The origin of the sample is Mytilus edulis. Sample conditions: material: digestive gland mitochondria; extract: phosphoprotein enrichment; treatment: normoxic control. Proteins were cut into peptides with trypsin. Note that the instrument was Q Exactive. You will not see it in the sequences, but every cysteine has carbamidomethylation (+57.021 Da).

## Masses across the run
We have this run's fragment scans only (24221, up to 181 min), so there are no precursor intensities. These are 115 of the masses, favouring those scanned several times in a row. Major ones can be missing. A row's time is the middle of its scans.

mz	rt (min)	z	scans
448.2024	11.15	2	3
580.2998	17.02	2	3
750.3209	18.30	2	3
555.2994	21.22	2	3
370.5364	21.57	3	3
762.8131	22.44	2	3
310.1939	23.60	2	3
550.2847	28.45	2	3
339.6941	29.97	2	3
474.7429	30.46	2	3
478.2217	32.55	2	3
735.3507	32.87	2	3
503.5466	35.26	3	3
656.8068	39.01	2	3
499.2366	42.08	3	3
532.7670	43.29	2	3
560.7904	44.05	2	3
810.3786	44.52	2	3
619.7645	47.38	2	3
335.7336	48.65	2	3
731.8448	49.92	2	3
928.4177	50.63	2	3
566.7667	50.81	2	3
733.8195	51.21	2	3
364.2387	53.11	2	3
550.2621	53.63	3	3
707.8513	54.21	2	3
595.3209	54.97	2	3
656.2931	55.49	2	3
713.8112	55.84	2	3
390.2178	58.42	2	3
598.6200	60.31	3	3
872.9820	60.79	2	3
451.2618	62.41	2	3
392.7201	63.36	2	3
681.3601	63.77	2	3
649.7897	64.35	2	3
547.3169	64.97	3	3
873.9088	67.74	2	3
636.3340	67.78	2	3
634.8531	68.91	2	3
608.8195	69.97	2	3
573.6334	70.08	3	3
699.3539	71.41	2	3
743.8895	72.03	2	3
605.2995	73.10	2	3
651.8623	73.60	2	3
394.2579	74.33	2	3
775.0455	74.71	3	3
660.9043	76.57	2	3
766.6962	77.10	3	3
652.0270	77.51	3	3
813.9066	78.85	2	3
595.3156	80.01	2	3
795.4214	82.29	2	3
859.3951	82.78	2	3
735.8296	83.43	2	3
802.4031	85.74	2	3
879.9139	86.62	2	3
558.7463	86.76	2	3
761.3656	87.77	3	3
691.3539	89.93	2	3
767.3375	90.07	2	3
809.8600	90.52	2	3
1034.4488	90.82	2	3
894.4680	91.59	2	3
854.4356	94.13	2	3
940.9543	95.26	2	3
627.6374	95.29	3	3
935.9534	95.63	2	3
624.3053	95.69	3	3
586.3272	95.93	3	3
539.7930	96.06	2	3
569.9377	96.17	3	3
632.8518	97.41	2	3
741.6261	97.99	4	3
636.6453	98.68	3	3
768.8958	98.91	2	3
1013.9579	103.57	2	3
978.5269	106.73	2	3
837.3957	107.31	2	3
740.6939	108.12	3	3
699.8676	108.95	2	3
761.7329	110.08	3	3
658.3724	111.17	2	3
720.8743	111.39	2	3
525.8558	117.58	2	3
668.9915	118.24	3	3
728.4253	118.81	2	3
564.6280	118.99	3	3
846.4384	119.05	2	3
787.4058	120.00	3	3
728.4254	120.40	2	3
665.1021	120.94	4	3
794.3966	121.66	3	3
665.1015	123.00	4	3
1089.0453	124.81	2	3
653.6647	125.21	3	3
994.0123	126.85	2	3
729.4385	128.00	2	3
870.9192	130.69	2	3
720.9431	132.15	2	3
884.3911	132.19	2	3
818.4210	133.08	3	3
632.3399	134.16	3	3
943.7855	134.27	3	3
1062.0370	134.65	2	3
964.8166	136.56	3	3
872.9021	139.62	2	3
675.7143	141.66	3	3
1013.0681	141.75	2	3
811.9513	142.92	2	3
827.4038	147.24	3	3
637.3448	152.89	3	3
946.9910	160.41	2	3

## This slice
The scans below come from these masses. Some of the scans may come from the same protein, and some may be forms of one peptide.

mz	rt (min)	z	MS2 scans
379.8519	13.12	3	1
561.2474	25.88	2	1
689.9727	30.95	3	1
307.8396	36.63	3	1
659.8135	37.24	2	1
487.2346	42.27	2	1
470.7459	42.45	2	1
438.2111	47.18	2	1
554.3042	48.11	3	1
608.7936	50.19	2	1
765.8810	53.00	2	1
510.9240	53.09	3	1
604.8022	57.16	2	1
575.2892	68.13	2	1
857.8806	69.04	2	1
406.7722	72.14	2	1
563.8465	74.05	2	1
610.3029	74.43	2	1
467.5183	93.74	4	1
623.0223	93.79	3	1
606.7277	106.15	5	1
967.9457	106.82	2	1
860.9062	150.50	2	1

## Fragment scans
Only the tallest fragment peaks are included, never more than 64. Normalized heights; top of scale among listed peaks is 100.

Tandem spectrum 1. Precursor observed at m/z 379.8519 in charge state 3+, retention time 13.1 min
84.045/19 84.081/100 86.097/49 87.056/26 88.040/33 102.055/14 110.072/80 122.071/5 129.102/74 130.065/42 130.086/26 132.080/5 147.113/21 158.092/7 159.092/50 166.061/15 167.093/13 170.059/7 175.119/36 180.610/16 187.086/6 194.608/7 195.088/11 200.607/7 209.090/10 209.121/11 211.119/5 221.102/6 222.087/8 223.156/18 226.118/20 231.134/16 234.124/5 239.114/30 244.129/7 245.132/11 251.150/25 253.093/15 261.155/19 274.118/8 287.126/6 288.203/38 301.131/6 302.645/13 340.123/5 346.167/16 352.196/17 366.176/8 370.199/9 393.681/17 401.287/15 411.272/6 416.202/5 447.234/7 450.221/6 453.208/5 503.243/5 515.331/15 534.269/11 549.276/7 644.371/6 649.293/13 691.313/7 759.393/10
Candidate: THLHDSWNK
Match probability: 99%
Source protein: Protein sleepless (MEDL_14927, A0A8S3QZX6)
Assignments: {"y1": 147.113, "y2": 261.155, "y3": 447.234, "y4": 534.269, "y5": 649.293, "y6(2+)": 393.681, "y7(2+)": 450.221, "y8(3+)": 346.167, "b2": 239.114, "b3": 352.196, "b4(2+)": 245.132, "b5(2+)": 302.645, "b6": 691.313, "y1-18": 129.102, "y1-17": 130.086, "y2-17": 244.129, "b2-18": 221.102, "a2": 211.119, "int HDS": 340.123, "int LHD": 366.176, "int LHDS": 453.208, "Imm-K-17": 84.081, "Imm-L/I": 86.097, "Imm-N": 87.056, "Imm-D": 88.040, "Imm-H": 110.072, "Imm-W": 159.092}

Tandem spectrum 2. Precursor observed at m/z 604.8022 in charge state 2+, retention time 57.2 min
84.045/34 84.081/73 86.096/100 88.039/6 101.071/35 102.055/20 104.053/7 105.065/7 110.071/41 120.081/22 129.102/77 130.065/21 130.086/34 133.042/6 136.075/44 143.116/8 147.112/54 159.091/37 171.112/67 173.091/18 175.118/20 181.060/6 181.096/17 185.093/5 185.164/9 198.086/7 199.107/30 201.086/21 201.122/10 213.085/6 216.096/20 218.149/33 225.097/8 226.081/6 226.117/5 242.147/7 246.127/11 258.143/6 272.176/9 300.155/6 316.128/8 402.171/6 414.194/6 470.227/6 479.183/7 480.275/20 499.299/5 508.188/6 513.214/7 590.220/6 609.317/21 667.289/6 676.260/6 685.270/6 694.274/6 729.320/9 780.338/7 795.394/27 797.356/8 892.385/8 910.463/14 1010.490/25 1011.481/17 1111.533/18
Candidate: PTSQWEYVAK
Match probability: 99%
Source protein: a variant or close relative of Uncharacterized protein (MEDL_405, A0A8S3PM81)
Assignments: {"y1": 147.112, "y2": 218.149, "y4": 480.275, "y5": 609.317, "y6": 795.394, "y8": 1010.490, "y9": 1111.533, "b2": 199.107, "b4": 414.194, "b6": 729.320, "b7": 892.385, "y1-18": 129.102, "y1-17": 130.086, "y2-17": 201.122, "b2-18": 181.096, "a2": 171.112, "a3": 258.143, "int SQW": 402.171, "Imm-E-18": 84.045, "Imm-K-17": 84.081, "Imm-Q": 101.071, "Imm-E": 102.055, "Imm-Y": 136.075, "Imm-W": 159.091}

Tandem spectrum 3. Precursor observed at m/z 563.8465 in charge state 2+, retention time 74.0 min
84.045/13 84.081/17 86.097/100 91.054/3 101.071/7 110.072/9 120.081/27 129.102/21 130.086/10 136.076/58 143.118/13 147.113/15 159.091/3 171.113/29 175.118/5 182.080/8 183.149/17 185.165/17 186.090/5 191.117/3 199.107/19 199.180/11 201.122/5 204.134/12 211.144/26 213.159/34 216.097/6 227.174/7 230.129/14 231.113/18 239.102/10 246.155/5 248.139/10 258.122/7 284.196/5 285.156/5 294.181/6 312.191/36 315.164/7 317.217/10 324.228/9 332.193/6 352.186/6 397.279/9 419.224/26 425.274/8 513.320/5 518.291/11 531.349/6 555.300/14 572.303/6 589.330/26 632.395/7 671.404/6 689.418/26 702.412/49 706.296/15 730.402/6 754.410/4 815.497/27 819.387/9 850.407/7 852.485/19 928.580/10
Candidate: TPLILAVSQGK
Match probability: 99%
Source protein: Poly [ADP-ribose] polymerase (MEDL_43402, A0A8S3TGB5)
Assignments: {"y1": 147.113, "y2": 204.134, "y3": 332.193, "y4": 419.224, "y5": 518.291, "y6": 589.330, "y7": 702.412, "y8": 815.497, "y9": 928.580, "y10(2+)": 513.320, "b2": 199.107, "b3": 312.191, "b4": 425.274, "y1-18": 129.102, "y1-17": 130.086, "y3-17": 315.164, "y6-17": 572.303, "b3-18": 294.181, "a2": 171.113, "a3": 284.196, "a4": 397.279, "int PL-28": 183.149, "int LI-28": 199.180, "int PL": 211.144, "int SQ": 216.097, "int LI": 227.174, "int PLI": 324.228, "Imm-Q-17": 84.045, "Imm-K-17": 84.081, "Imm-L/I": 86.097, "Imm-Q": 101.071}

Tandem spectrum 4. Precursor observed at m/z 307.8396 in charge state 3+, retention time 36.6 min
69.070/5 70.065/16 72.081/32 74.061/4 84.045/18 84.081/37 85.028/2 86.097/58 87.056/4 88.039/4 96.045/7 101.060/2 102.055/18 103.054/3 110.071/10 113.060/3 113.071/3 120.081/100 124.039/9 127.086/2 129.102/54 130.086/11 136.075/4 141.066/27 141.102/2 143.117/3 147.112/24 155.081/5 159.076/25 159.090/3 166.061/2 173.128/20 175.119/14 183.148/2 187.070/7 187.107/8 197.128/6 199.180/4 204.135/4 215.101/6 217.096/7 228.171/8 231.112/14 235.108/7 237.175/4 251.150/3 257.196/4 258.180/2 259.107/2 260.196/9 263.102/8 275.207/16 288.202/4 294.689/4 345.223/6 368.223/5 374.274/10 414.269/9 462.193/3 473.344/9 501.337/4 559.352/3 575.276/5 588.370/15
Candidate: GEFDVVKK
Match probability: 99%
Source protein: Poly [ADP-ribose] polymerase (MEDL_43402, A0A8S3TGB5)
Assignments: {"y1": 147.112, "y1(2+)": 74.061, "y2": 275.207, "y3": 374.274, "y4": 473.344, "y4(2+)": 237.175, "y5": 588.370, "y5(2+)": 294.689, "y6(2+)": 368.223, "b2": 187.070, "y1-18": 129.102, "y1-17": 130.086, "y2-18": 257.196, "y2-17": 258.180, "a2": 159.076, "Imm-V": 72.081, "Imm-E-18": 84.045, "Imm-K-17": 84.081, "Imm-D": 88.039, "Imm-E": 102.055, "Imm-F": 120.081}

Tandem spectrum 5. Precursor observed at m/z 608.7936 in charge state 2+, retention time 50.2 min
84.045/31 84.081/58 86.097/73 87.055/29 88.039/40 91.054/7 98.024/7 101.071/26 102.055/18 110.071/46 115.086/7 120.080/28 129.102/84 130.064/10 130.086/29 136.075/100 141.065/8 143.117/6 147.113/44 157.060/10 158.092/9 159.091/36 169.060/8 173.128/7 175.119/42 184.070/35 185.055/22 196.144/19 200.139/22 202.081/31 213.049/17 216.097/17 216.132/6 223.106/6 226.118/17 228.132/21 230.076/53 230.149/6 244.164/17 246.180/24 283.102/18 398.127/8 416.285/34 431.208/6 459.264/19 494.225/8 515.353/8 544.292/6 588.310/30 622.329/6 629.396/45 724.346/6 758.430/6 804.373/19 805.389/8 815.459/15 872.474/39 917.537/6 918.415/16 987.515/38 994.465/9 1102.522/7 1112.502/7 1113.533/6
Candidate: NDDGGEGGVGLVK
Match probability: 99%
Source protein: Poly [ADP-ribose] polymerase (MEDL_43402, A0A8S3TGB5)
Assignments: {"y1": 147.113, "y2": 246.180, "y4": 416.285, "y5": 515.353, "y7": 629.396, "y8": 758.430, "y9": 815.459, "y10": 872.474, "y11": 987.515, "y12": 1102.522, "b2": 230.076, "y1-18": 129.102, "y1-17": 130.086, "b2-17": 213.049, "a1": 87.055, "a2": 202.081, "Imm-E-18": 84.045, "Imm-K-17": 84.081, "Imm-L/I": 86.097, "Imm-D": 88.039, "Imm-E": 102.055}

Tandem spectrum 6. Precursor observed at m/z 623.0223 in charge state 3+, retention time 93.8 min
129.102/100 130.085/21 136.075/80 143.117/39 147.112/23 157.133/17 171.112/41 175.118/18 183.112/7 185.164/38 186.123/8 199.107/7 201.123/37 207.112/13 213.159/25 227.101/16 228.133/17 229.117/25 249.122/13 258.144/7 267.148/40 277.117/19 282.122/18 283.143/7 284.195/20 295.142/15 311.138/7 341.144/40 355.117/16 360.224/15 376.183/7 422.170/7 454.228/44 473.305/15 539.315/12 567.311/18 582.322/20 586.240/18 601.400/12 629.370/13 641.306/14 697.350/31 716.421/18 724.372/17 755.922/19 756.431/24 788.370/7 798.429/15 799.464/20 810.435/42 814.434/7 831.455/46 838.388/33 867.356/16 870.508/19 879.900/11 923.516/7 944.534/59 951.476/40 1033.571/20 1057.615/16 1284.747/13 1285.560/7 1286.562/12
Candidate: DLKPENLLLDDKLNVK
Match probability: 99%
Source protein: non-specific serine/threonine protein kinase (MEDL_55897, A0A8S3UD62)
Assignments: {"y1": 147.112, "y3": 360.224, "y4": 473.305, "y5": 601.400, "y6": 716.421, "y7": 831.455, "y8": 944.534, "y9": 1057.615, "y11": 1284.747, "y13(2+)": 755.922, "b2": 229.117, "b6": 697.350, "b7": 810.435, "b8": 923.516, "y1-18": 129.102, "y1-17": 130.085, "y7-17": 814.434, "b10-18(2+)": 567.311, "a2": 201.123, "int PEN": 341.144, "int PENL": 454.228}

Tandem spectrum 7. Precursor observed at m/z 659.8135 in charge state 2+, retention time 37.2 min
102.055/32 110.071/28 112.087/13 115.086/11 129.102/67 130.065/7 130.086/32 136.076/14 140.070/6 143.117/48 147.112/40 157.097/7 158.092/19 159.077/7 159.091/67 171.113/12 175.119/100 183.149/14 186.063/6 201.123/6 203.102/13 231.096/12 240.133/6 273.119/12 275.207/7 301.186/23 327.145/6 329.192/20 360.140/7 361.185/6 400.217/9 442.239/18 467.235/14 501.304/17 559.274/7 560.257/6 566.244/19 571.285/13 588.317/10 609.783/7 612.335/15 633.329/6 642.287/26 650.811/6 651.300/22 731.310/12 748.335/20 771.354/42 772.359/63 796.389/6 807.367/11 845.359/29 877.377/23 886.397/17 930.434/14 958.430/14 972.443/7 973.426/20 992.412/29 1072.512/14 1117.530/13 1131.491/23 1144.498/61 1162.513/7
Candidate: GIRDECNLADR
Match probability: 99%
Source protein: Protein sleepless (MEDL_14927, A0A8S3QZX6)
Assignments: {"y1": 175.119, "y3": 361.185, "y5": 588.317, "y6": 748.335, "y7": 877.377, "y8": 992.412, "b2": 171.113, "b4": 442.239, "b5": 571.285, "b6": 731.310, "b7": 845.359, "b8": 958.430, "b10": 1144.498, "y1-17": 158.092, "y2-17": 273.119, "y9-17": 1131.491, "y9-17(2+)": 566.244, "a2": 143.117, "parent-18(2+)": 650.811, "parent-17(2+)": 651.300, "Imm-E": 102.055, "Imm-R-17": 112.087}

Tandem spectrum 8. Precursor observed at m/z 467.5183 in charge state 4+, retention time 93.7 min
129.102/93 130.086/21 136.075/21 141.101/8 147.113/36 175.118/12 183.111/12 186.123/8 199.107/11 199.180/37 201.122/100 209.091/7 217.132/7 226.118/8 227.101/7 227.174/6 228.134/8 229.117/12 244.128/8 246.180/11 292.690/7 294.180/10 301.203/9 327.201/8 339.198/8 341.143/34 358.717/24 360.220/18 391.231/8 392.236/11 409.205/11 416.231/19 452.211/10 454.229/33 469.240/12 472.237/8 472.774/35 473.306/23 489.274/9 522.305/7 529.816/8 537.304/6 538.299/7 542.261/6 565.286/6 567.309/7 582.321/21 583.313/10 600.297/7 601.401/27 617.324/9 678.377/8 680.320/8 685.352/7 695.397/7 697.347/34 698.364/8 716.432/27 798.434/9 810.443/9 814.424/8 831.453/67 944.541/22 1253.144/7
Same neutral mass as scan 6, at another charge and at about the same time. The peaks in common include scan 6's b7, y1, y3, y4, y5, y6, y7 and y8.
Candidate: DLKPENLLLDDKLNVK
Match probability: 99%
Source protein: non-specific serine/threonine protein kinase (MEDL_55897, A0A8S3UD62)
Assignments: {"y1": 147.113, "y2": 246.180, "y3": 360.220, "y4": 473.306, "y5": 601.401, "y5(2+)": 301.203, "y6": 716.432, "y6(2+)": 358.717, "y7": 831.453, "y7(2+)": 416.231, "y8": 944.541, "y8(2+)": 472.774, "b2": 229.117, "b5": 583.313, "b6": 697.347, "b7": 810.443, "y1-18": 129.102, "y1-17": 130.086, "y5-17(2+)": 292.690, "y7-17": 814.424, "b3-18": 339.198, "b6-17": 680.320, "b10-18(2+)": 567.309, "a2": 201.122, "int PE-28": 199.107, "int LL-28": 199.180, "int PE-18": 209.091, "int PE": 227.101, "int LL": 227.174, "int NL": 228.134, "int DK": 244.128, "int LNV": 327.201, "int PEN": 341.143, "int PENL": 454.229, "int KPEN": 469.240, "int LDDK": 472.237}

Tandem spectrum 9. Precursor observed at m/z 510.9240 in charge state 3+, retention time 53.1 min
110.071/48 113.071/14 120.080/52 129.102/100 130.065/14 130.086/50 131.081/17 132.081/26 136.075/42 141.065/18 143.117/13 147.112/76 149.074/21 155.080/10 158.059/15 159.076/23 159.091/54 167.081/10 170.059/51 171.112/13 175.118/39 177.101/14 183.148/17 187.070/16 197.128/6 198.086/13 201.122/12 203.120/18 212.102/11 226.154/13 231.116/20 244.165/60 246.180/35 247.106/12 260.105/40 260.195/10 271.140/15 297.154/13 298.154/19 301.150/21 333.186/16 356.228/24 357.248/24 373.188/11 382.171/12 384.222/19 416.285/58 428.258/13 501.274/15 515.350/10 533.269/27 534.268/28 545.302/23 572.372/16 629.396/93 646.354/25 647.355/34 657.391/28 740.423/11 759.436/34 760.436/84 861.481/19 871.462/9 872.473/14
Against scan 5, this peptide measures about 314.18 Da heavier. Recurring here: that scan's y1, y2, y4, y5, y7 and y10.
Candidate: WKNDDGGEGGVGLVK
Match probability: 99%
Source protein: Poly [ADP-ribose] polymerase (MEDL_43402, A0A8S3TGB5)
Assignments: {"y1": 147.112, "y2": 246.180, "y4": 416.285, "y5": 515.350, "y6": 572.372, "y7": 629.396, "y10": 872.473, "y1-18": 129.102, "y1-17": 130.086, "y8-18": 740.423, "b2-17": 298.154, "int GGVG": 271.140, "Imm-W": 159.091}
Probably co-isolated: MQLIAEGTR, charge 2, m/z 509.77; its peaks: y1 175.118, b2 260.105, y3 333.186, b3 373.188, y5 533.269, y6 646.354, y7 759.436

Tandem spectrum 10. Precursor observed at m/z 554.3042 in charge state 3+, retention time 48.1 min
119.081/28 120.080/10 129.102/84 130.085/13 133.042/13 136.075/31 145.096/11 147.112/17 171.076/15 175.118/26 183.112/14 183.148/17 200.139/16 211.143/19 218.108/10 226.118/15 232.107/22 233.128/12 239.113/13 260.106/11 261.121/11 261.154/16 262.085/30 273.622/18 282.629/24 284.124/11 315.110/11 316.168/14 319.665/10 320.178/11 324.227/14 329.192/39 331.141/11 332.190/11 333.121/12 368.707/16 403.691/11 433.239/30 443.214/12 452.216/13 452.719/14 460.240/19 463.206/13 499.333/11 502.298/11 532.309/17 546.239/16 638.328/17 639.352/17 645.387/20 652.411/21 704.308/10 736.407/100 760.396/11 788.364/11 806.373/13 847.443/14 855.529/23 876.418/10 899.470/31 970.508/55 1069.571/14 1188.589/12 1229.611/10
Candidate: HTSHTLEPLLVTANK
Match probability: 99%
Source protein: non-specific serine/threonine protein kinase (MEDL_55897, A0A8S3UD62)
Assignments: {"y1": 147.112, "y2": 261.154, "y3": 332.190, "y4": 433.239, "y5": 532.309, "y6": 645.387, "y8": 855.529, "b2": 239.113, "b4": 463.206, "b4(2+)": 232.107, "b5(2+)": 282.629, "b7": 806.373, "b7(2+)": 403.691, "b8(2+)": 452.216, "y1-18": 129.102, "y1-17": 130.085, "b5-18": 546.239, "b5-18(2+)": 273.622, "b7-18": 788.364, "b8-18(2+)": 443.214, "int PLL": 324.227, "b8(2+) iso1": 452.719}
Probably co-isolated: TCATCVAYPHEVVR, charge 3, m/z 554.93; its peaks: y1 175.118, b2 262.085, b3 333.121, y4 502.298, y5 639.352, y6 736.407, y7 899.470, y8 970.508, y9 1069.571, y10 1229.611

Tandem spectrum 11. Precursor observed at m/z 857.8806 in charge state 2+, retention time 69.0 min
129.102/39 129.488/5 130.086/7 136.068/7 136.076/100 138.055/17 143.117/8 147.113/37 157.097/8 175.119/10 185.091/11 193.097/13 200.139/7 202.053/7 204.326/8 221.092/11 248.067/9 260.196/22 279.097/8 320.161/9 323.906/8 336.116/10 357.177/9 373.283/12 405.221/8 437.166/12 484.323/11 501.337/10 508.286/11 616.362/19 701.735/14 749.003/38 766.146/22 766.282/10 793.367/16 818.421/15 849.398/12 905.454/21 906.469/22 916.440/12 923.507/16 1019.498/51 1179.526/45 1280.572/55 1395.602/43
Candidate: VGYDTCNSSDDQILK
Match probability: 99%
Source protein: Vinculin (MEDL_36978, A0A8S3SU55)
Assignments: {"y1": 147.113, "y2": 260.196, "y3": 373.283, "y4": 501.337, "y5": 616.362, "y7": 818.421, "y8": 905.454, "y9": 1019.498, "y10": 1179.526, "y11": 1280.572, "y12": 1395.602, "b2": 157.097, "b3": 320.161, "y1-17": 130.086, "a2": 129.102, "int GY-28": 193.097, "int GY": 221.092, "int YD": 279.097, "int GYD": 336.116, "int DQI": 357.177, "int GYDT": 437.166, "Imm-Y": 136.076}

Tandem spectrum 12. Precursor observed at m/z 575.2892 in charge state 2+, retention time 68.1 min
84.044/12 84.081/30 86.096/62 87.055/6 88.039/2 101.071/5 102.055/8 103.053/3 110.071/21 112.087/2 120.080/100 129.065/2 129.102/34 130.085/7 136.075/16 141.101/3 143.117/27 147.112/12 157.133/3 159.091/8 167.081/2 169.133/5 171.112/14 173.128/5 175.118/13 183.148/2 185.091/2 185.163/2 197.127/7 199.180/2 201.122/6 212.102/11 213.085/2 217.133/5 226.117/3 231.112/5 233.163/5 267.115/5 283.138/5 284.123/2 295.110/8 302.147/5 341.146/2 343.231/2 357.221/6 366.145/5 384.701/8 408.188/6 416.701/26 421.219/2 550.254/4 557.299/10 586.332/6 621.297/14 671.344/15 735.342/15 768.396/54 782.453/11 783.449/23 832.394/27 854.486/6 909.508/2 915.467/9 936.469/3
Candidate: GIFPNAEVM[Oxidation]R
Match probability: 99%
Source protein: Poly [ADP-ribose] polymerase (MEDL_43402, A0A8S3TGB5)
Assignments: {"y1": 175.118, "y3": 421.219, "y5": 621.297, "y6": 735.342, "y7": 832.394, "y7(2+)": 416.701, "b2": 171.112, "y3-64": 357.221, "y5-64": 557.299, "y5-18(2+)": 302.147, "y6-64": 671.344, "y7-64": 768.396, "y7-64(2+)": 384.701, "y7-17(2+)": 408.188, "y8-64": 915.467, "a2": 143.117, "int PN": 212.102, "int PNA": 283.138, "Imm-E-18": 84.044, "Imm-L/I": 86.096, "Imm-N": 87.055, "Imm-E": 102.055, "Imm-R-17": 112.087, "Imm-F": 120.080}

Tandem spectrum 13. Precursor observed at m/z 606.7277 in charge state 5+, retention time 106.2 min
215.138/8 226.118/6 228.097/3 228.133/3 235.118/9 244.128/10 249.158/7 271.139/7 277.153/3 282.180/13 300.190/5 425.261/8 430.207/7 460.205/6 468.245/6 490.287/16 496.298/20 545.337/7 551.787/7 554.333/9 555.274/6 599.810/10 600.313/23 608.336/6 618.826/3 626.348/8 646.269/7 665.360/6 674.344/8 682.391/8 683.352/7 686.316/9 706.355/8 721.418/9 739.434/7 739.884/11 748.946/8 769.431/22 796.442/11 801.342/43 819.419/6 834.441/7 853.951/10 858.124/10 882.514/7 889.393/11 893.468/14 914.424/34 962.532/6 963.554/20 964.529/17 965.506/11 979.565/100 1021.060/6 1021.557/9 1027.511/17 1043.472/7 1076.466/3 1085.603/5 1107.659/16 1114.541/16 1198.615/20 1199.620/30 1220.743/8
Candidate: LTSGVADSEKDPGFQYLIKPISSVAHLR at M+1
Match probability: 90%
Source protein: VPS13A_C (MEDL_35126, A0A8S3ST88)
Assignments: {"y3": 425.261, "y4": 496.298, "y6": 682.391, "y7": 769.431, "y8": 882.514, "y9": 979.565, "y9(2+)": 490.287, "y10": 1107.659, "y10(2+)": 554.333, "y11": 1220.743, "y13(2+)": 748.946, "y17(2+)": 963.554, "y18(2+)": 1021.060, "b2": 215.138, "y9-17": 962.532, "int SGV-18": 226.118, "int GVA": 228.133, "int SGV": 244.128, "int PGFQ": 430.207, "int DSEK": 460.205, "int PGFQYL": 706.355, "y18(2+) iso1": 1021.557}

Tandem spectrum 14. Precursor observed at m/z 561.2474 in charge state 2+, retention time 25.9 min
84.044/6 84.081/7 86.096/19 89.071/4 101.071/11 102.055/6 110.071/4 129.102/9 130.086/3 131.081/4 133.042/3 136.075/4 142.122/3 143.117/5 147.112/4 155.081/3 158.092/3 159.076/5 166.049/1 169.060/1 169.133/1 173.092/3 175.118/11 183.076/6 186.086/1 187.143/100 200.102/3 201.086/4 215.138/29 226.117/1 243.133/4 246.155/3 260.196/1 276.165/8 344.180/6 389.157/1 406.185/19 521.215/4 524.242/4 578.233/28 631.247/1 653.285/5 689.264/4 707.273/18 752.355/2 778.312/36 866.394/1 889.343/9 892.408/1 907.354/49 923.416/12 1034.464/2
Candidate: TLEAEGDCAR
Match probability: 99%
Source protein: Uncharacterized protein (MEDL_59318, A0A8S3UM90)
Assignments: {"y1": 175.118, "y2": 246.155, "y3": 406.185, "y4": 521.215, "y5": 578.233, "y6": 707.273, "y7": 778.312, "y8": 907.354, "b2": 215.138, "b3": 344.180, "y1-17": 158.092, "y3-17": 389.157, "y6-18": 689.264, "y8-18": 889.343, "a2": 187.143, "int EA-28": 173.092, "int EA-18": 183.076, "int EA": 201.086, "int LE": 243.133, "Imm-E-18": 84.044, "Imm-L/I": 86.096, "Imm-E": 102.055, "Imm-C(cam)": 133.042}

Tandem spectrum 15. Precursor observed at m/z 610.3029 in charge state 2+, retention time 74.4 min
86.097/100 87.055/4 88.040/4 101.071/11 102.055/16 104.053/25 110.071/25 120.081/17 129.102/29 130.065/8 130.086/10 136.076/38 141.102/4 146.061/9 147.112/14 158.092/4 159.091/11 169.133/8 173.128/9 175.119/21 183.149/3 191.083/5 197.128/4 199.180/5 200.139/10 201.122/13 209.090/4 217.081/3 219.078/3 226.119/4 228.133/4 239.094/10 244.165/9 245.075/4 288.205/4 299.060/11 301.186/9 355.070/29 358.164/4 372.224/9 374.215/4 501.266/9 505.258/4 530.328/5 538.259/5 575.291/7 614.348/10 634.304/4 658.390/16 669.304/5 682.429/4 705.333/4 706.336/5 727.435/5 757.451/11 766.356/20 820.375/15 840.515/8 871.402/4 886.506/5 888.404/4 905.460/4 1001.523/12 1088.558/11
Candidate: MSDEVQEIIR
Match probability: 99%
Source protein: Vinculin (MEDL_36978, A0A8S3SU55)
Assignments: {"y1": 175.119, "y2": 288.205, "y4": 530.328, "y5": 658.390, "y6": 757.451, "y7": 886.506, "y8": 1001.523, "y8(2+)": 501.266, "y9": 1088.558, "b2": 219.078, "y1-17": 158.092, "a2": 191.083, "Imm-L/I": 86.097, "Imm-D": 88.040, "Imm-Q": 101.071, "Imm-E": 102.055, "Imm-M": 104.053}

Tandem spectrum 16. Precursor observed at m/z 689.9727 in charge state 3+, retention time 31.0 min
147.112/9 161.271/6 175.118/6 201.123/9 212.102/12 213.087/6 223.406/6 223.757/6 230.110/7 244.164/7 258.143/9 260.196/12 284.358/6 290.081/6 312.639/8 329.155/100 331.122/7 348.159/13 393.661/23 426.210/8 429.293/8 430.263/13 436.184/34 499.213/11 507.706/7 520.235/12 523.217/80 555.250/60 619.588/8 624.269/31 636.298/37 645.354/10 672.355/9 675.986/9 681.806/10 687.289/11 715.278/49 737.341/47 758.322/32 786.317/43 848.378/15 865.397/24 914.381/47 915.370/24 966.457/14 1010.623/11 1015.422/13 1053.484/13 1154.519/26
Candidate: RGDPECAQTSTQTISCEK
Match probability: 99%
Source protein: PTN (MEDL_67929, A0A8S3VQP2)
Assignments: {"y1": 147.112, "y3": 436.184, "y4": 523.217, "y5": 636.298, "y6": 737.341, "y7": 865.397, "y8": 966.457, "y9": 1053.484, "y10": 1154.519, "b3": 329.155, "b4": 426.210, "b5": 555.250, "b6": 715.278, "b7": 786.317, "b7(2+)": 393.661, "b8": 914.381, "b9": 1015.422, "y2-18": 258.143, "y7-17": 848.378, "b9-18(2+)": 499.213, "a6": 687.289, "a7": 758.322, "int IS": 201.123, "int QT-18": 212.102, "int DP": 213.087, "int QT": 230.110, "int EC": 290.081}

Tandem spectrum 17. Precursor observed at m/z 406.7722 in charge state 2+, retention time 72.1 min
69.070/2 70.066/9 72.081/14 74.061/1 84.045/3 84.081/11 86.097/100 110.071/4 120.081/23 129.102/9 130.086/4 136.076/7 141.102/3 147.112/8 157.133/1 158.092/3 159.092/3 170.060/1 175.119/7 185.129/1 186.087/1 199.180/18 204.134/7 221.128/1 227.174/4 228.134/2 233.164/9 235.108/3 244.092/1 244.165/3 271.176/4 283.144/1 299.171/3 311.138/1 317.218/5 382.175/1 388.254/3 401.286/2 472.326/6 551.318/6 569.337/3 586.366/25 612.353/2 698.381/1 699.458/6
Candidate: LLNALLR
Match probability: 90%
Source protein: Uncharacterized protein (MEDL_59318, A0A8S3UM90)
Assignments: {"y1": 175.119, "y3": 401.286, "y4": 472.326, "y5": 586.366, "y6": 699.458, "b2": 227.174, "y1-17": 158.092, "y2-17": 271.176, "y5-17": 569.337, "a2": 199.180, "int AL-28": 157.133, "int AL": 185.129, "int NA": 186.087, "int LN": 228.134, "int LNA": 299.171, "Imm-L/I": 86.097}

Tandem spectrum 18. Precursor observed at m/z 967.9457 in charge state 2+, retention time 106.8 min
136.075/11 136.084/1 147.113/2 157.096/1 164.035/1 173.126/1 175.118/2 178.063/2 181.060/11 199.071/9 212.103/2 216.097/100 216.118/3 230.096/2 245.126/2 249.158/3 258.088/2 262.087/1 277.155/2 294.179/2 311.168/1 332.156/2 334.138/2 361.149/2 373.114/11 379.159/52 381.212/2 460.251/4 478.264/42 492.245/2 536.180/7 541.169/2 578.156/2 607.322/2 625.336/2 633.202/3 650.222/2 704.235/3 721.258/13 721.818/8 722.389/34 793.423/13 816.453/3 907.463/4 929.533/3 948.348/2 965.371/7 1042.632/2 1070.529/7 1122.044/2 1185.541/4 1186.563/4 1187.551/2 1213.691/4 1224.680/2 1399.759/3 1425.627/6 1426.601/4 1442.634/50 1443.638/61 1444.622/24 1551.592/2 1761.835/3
Candidate: SQYLPCDYNAPFPSFK at M+1
Match probability: 99%
Source protein: Uncharacterized protein (MEDL_405, A0A8S3PM81)
Assignments: {"y1": 147.113, "y2": 294.179, "y3": 381.212, "y4": 478.264, "y5": 625.336, "y6": 722.389, "y7": 793.423, "y8": 907.463, "y9": 1070.529, "y10": 1185.541, "y12": 1442.634, "y12(2+)": 721.818, "b2": 216.097, "b3": 379.159, "b4": 492.245, "y2-17": 277.155, "y4-18": 460.251, "y5-18": 607.322, "b2-17": 199.071, "b3-18": 361.149, "int PC-28": 230.096, "int PF": 245.126, "int PC": 258.088, "int PCD": 373.114, "int PCDY": 536.180, "int PCDYN": 650.222, "int PCDYNA": 721.258, "Imm-Y": 136.075, "y12 iso1": 1443.638}

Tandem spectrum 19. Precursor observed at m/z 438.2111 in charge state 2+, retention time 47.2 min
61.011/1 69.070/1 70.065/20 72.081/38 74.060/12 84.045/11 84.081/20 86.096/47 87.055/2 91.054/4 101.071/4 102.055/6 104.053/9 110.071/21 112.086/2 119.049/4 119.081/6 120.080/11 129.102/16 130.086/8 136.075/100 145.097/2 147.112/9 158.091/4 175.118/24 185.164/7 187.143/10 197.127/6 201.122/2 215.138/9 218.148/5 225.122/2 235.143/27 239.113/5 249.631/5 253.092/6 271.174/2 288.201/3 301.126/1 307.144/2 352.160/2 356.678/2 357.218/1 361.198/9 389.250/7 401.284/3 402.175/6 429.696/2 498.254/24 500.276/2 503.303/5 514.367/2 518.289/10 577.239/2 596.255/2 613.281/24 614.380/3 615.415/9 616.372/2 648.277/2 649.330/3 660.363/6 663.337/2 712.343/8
Candidate: not identified

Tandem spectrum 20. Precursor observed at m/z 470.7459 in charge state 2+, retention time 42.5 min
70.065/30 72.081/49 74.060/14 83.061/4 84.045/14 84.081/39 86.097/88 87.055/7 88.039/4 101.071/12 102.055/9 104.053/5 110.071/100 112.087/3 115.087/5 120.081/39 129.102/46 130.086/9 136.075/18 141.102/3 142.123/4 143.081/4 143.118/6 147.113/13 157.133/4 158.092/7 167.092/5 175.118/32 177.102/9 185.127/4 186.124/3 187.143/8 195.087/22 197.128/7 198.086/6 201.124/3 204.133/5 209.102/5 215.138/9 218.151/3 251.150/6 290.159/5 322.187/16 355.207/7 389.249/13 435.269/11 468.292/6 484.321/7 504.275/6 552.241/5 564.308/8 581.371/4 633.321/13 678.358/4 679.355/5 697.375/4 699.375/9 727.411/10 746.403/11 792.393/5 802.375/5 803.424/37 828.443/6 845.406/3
Candidate: HGIEDITR
Match probability: 99%
Source protein: Voltage-gated hydrogen channel 1 (MEDL_43670, A0A8S3TPU6)
Assignments: {"y1": 175.118, "y3": 389.249, "y4": 504.275, "y5": 633.321, "y6": 746.403, "y7": 803.424, "b2": 195.087, "b5": 552.241, "y1-17": 158.092, "b3-18": 290.159, "a2": 167.092, "int IT-28": 187.143, "int IT-18": 197.128, "int IT": 215.138, "Imm-T": 74.060, "Imm-E-18": 84.045, "Imm-L/I": 86.097, "Imm-D": 88.039, "Imm-E": 102.055, "Imm-H": 110.071, "Imm-R-17": 112.087}

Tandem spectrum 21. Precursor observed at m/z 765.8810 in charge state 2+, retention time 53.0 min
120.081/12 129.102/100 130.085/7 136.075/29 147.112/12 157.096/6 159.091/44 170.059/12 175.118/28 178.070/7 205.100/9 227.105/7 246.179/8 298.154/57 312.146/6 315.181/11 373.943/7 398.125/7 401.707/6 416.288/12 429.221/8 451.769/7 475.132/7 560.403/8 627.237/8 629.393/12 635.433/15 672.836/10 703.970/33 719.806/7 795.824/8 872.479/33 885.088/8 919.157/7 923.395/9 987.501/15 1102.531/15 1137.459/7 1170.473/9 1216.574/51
The same neutral mass as scan 9, at another charge and at about the same time. Shared peaks include scan 9's y1, y2, y4, y7 and y10.
Candidate: WKNDDGGEGGVGLVK
Match probability: 99%
Source protein: Poly [ADP-ribose] polymerase (MEDL_43402, A0A8S3TGB5)
Assignments: {"y1": 147.112, "y2": 246.179, "y4": 416.288, "y7": 629.393, "y10": 872.479, "y11": 987.501, "y12": 1102.531, "y13": 1216.574, "y14(2+)": 672.836, "b2": 315.181, "b3": 429.221, "y1-18": 129.102, "y1-17": 130.085, "b2-17": 298.154, "int GV": 157.096, "Imm-W": 159.091}

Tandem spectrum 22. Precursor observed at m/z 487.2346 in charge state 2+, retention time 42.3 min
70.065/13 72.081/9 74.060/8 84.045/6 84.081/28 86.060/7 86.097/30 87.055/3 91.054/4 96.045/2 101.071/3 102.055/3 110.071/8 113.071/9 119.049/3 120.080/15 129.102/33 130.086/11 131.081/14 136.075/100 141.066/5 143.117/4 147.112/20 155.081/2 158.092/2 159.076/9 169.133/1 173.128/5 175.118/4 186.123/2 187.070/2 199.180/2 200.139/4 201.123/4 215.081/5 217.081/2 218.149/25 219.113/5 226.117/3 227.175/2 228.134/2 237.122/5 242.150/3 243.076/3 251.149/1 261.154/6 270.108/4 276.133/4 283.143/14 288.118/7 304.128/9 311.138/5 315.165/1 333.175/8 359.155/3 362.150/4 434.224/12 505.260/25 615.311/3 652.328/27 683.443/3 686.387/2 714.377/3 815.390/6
Candidate: GTYFATDAK
Match probability: 99%
Source protein: Poly [ADP-ribose] polymerase (MEDL_43402, A0A8S3TGB5)
Assignments: {"y1": 147.112, "y2": 218.149, "y3": 333.175, "y4": 434.224, "y5": 505.260, "y6": 652.328, "y7": 815.390, "b2": 159.076, "y1-18": 129.102, "y1-17": 130.086, "y2-18": 200.139, "y2-17": 201.123, "y3-18": 315.165, "b2-18": 141.066, "b3-18": 304.128, "a2": 131.081, "int DA": 187.070, "int TD": 217.081, "int FA": 219.113, "int ATD-18": 270.108, "int YF-28": 283.143, "int ATD": 288.118, "int YF": 311.138, "int ATDA": 359.155, "Imm-T": 74.060, "Imm-K-17": 84.081, "Imm-F": 120.080, "Imm-Y": 136.075}

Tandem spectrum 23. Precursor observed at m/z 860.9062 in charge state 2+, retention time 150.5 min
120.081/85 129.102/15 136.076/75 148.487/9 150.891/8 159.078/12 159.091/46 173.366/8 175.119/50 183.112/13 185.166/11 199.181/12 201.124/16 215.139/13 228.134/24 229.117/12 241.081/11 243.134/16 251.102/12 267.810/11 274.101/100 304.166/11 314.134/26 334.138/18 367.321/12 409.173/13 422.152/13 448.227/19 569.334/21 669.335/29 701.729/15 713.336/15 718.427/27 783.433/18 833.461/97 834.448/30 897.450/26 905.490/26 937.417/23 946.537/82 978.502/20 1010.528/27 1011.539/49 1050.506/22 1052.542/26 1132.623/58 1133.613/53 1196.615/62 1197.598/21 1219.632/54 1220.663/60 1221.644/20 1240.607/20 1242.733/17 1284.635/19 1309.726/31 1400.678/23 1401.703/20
Candidate: TGDYSWLDLSM[Oxidation]LFR at M+1
Match probability: 99%
Source protein: a variant or close relative of Uncharacterized protein (MEDL_405, A0A8S3PM81)
Assignments: {"y1": 175.119, "y5": 669.335, "y7": 897.450, "y8": 1010.528, "y9": 1196.615, "b2": 159.078, "b3": 274.101, "y6-64": 718.427, "y8-64": 946.537, "Imm-F": 120.081, "Imm-Y": 136.076, "Imm-W": 159.091, "y8 iso1": 1011.539}

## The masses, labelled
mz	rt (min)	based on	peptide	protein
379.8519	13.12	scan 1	THLHDSWNK	Protein sleepless (A0A8S3QZX6)
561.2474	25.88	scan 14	TLEAEGDCAR	Uncharacterized protein (A0A8S3UM90)
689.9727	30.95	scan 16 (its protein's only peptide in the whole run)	RGDPECAQTSTQTISCEK	PTN (A0A8S3VQP2) (rests on one peptide)
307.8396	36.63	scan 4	GEFDVVKK	Poly [ADP-ribose] polymerase (A0A8S3TGB5)
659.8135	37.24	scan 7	GIRDECNLADR	Protein sleepless (A0A8S3QZX6)
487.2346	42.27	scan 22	GTYFATDAK	Poly [ADP-ribose] polymerase (A0A8S3TGB5)
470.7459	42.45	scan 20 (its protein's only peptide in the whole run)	HGIEDITR	Voltage-gated hydrogen channel 1 (A0A8S3TPU6) (rests on one peptide)
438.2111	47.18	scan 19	not assigned	-
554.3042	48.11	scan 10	HTSHTLEPLLVTANK	non-specific serine/threonine protein kinase (A0A8S3UD62)
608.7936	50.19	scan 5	NDDGGEGGVGLVK	Poly [ADP-ribose] polymerase (A0A8S3TGB5)
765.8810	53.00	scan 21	WKNDDGGEGGVGLVK	Poly [ADP-ribose] polymerase (A0A8S3TGB5)
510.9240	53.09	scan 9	WKNDDGGEGGVGLVK	Poly [ADP-ribose] polymerase (A0A8S3TGB5)
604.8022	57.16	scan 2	PTSQWEYVAK	a variant or close relative of Uncharacterized protein (A0A8S3PM81)
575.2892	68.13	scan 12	GIFPNAEVM[Oxidation]R	Poly [ADP-ribose] polymerase (A0A8S3TGB5)
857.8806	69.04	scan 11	VGYDTCNSSDDQILK	Vinculin (A0A8S3SU55)
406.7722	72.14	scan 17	LLNALLR	Uncharacterized protein (A0A8S3UM90)
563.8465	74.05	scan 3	TPLILAVSQGK	Poly [ADP-ribose] polymerase (A0A8S3TGB5)
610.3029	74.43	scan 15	MSDEVQEIIR	Vinculin (A0A8S3SU55)
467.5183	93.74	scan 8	DLKPENLLLDDKLNVK	non-specific serine/threonine protein kinase (A0A8S3UD62)
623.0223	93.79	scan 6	DLKPENLLLDDKLNVK	non-specific serine/threonine protein kinase (A0A8S3UD62)
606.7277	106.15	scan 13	LTSGVADSEKDPGFQYLIKPISSVAHLR at M+1	VPS13A_C (A0A8S3ST88)
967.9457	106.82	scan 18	SQYLPCDYNAPFPSFK at M+1	Uncharacterized protein (A0A8S3PM81)
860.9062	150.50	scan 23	TGDYSWLDLSM[Oxidation]LFR at M+1	a variant or close relative of Uncharacterized protein (A0A8S3PM81)

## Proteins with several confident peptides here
- Scans 1 and 7: 2 peptides of Protein sleepless (MEDL_14927, A0A8S3QZX6). These scans cover residues 77-87 and 102-110 of its 178 residues.
- Scans 2, 18 and 23: 3 peptides of Uncharacterized protein (MEDL_405, A0A8S3PM81) or of its close relatives.
- Scans 3, 4, 5, 9, 12, 21 and 22: 6 peptides of Poly [ADP-ribose] polymerase (MEDL_43402, A0A8S3TGB5). These scans cover residues 173-182, 188-202, 483-490, 1443-1453 and 1659-1667 of its 1746 residues.
- Scans 6, 8 and 10: 2 peptides of non-specific serine/threonine protein kinase (MEDL_55897, A0A8S3UD62). These scans cover residues 140-155 and 390-404 of its 605 residues.
- Scans 11 and 15: 2 peptides of Vinculin (MEDL_36978, A0A8S3SU55). These scans cover residues 56-70 and 235-244 of its 251 residues.
- Scans 14 and 17: 2 peptides of Uncharacterized protein (MEDL_59318, A0A8S3UM90). These scans cover residues 73-82 and 251-257 of its 491 residues.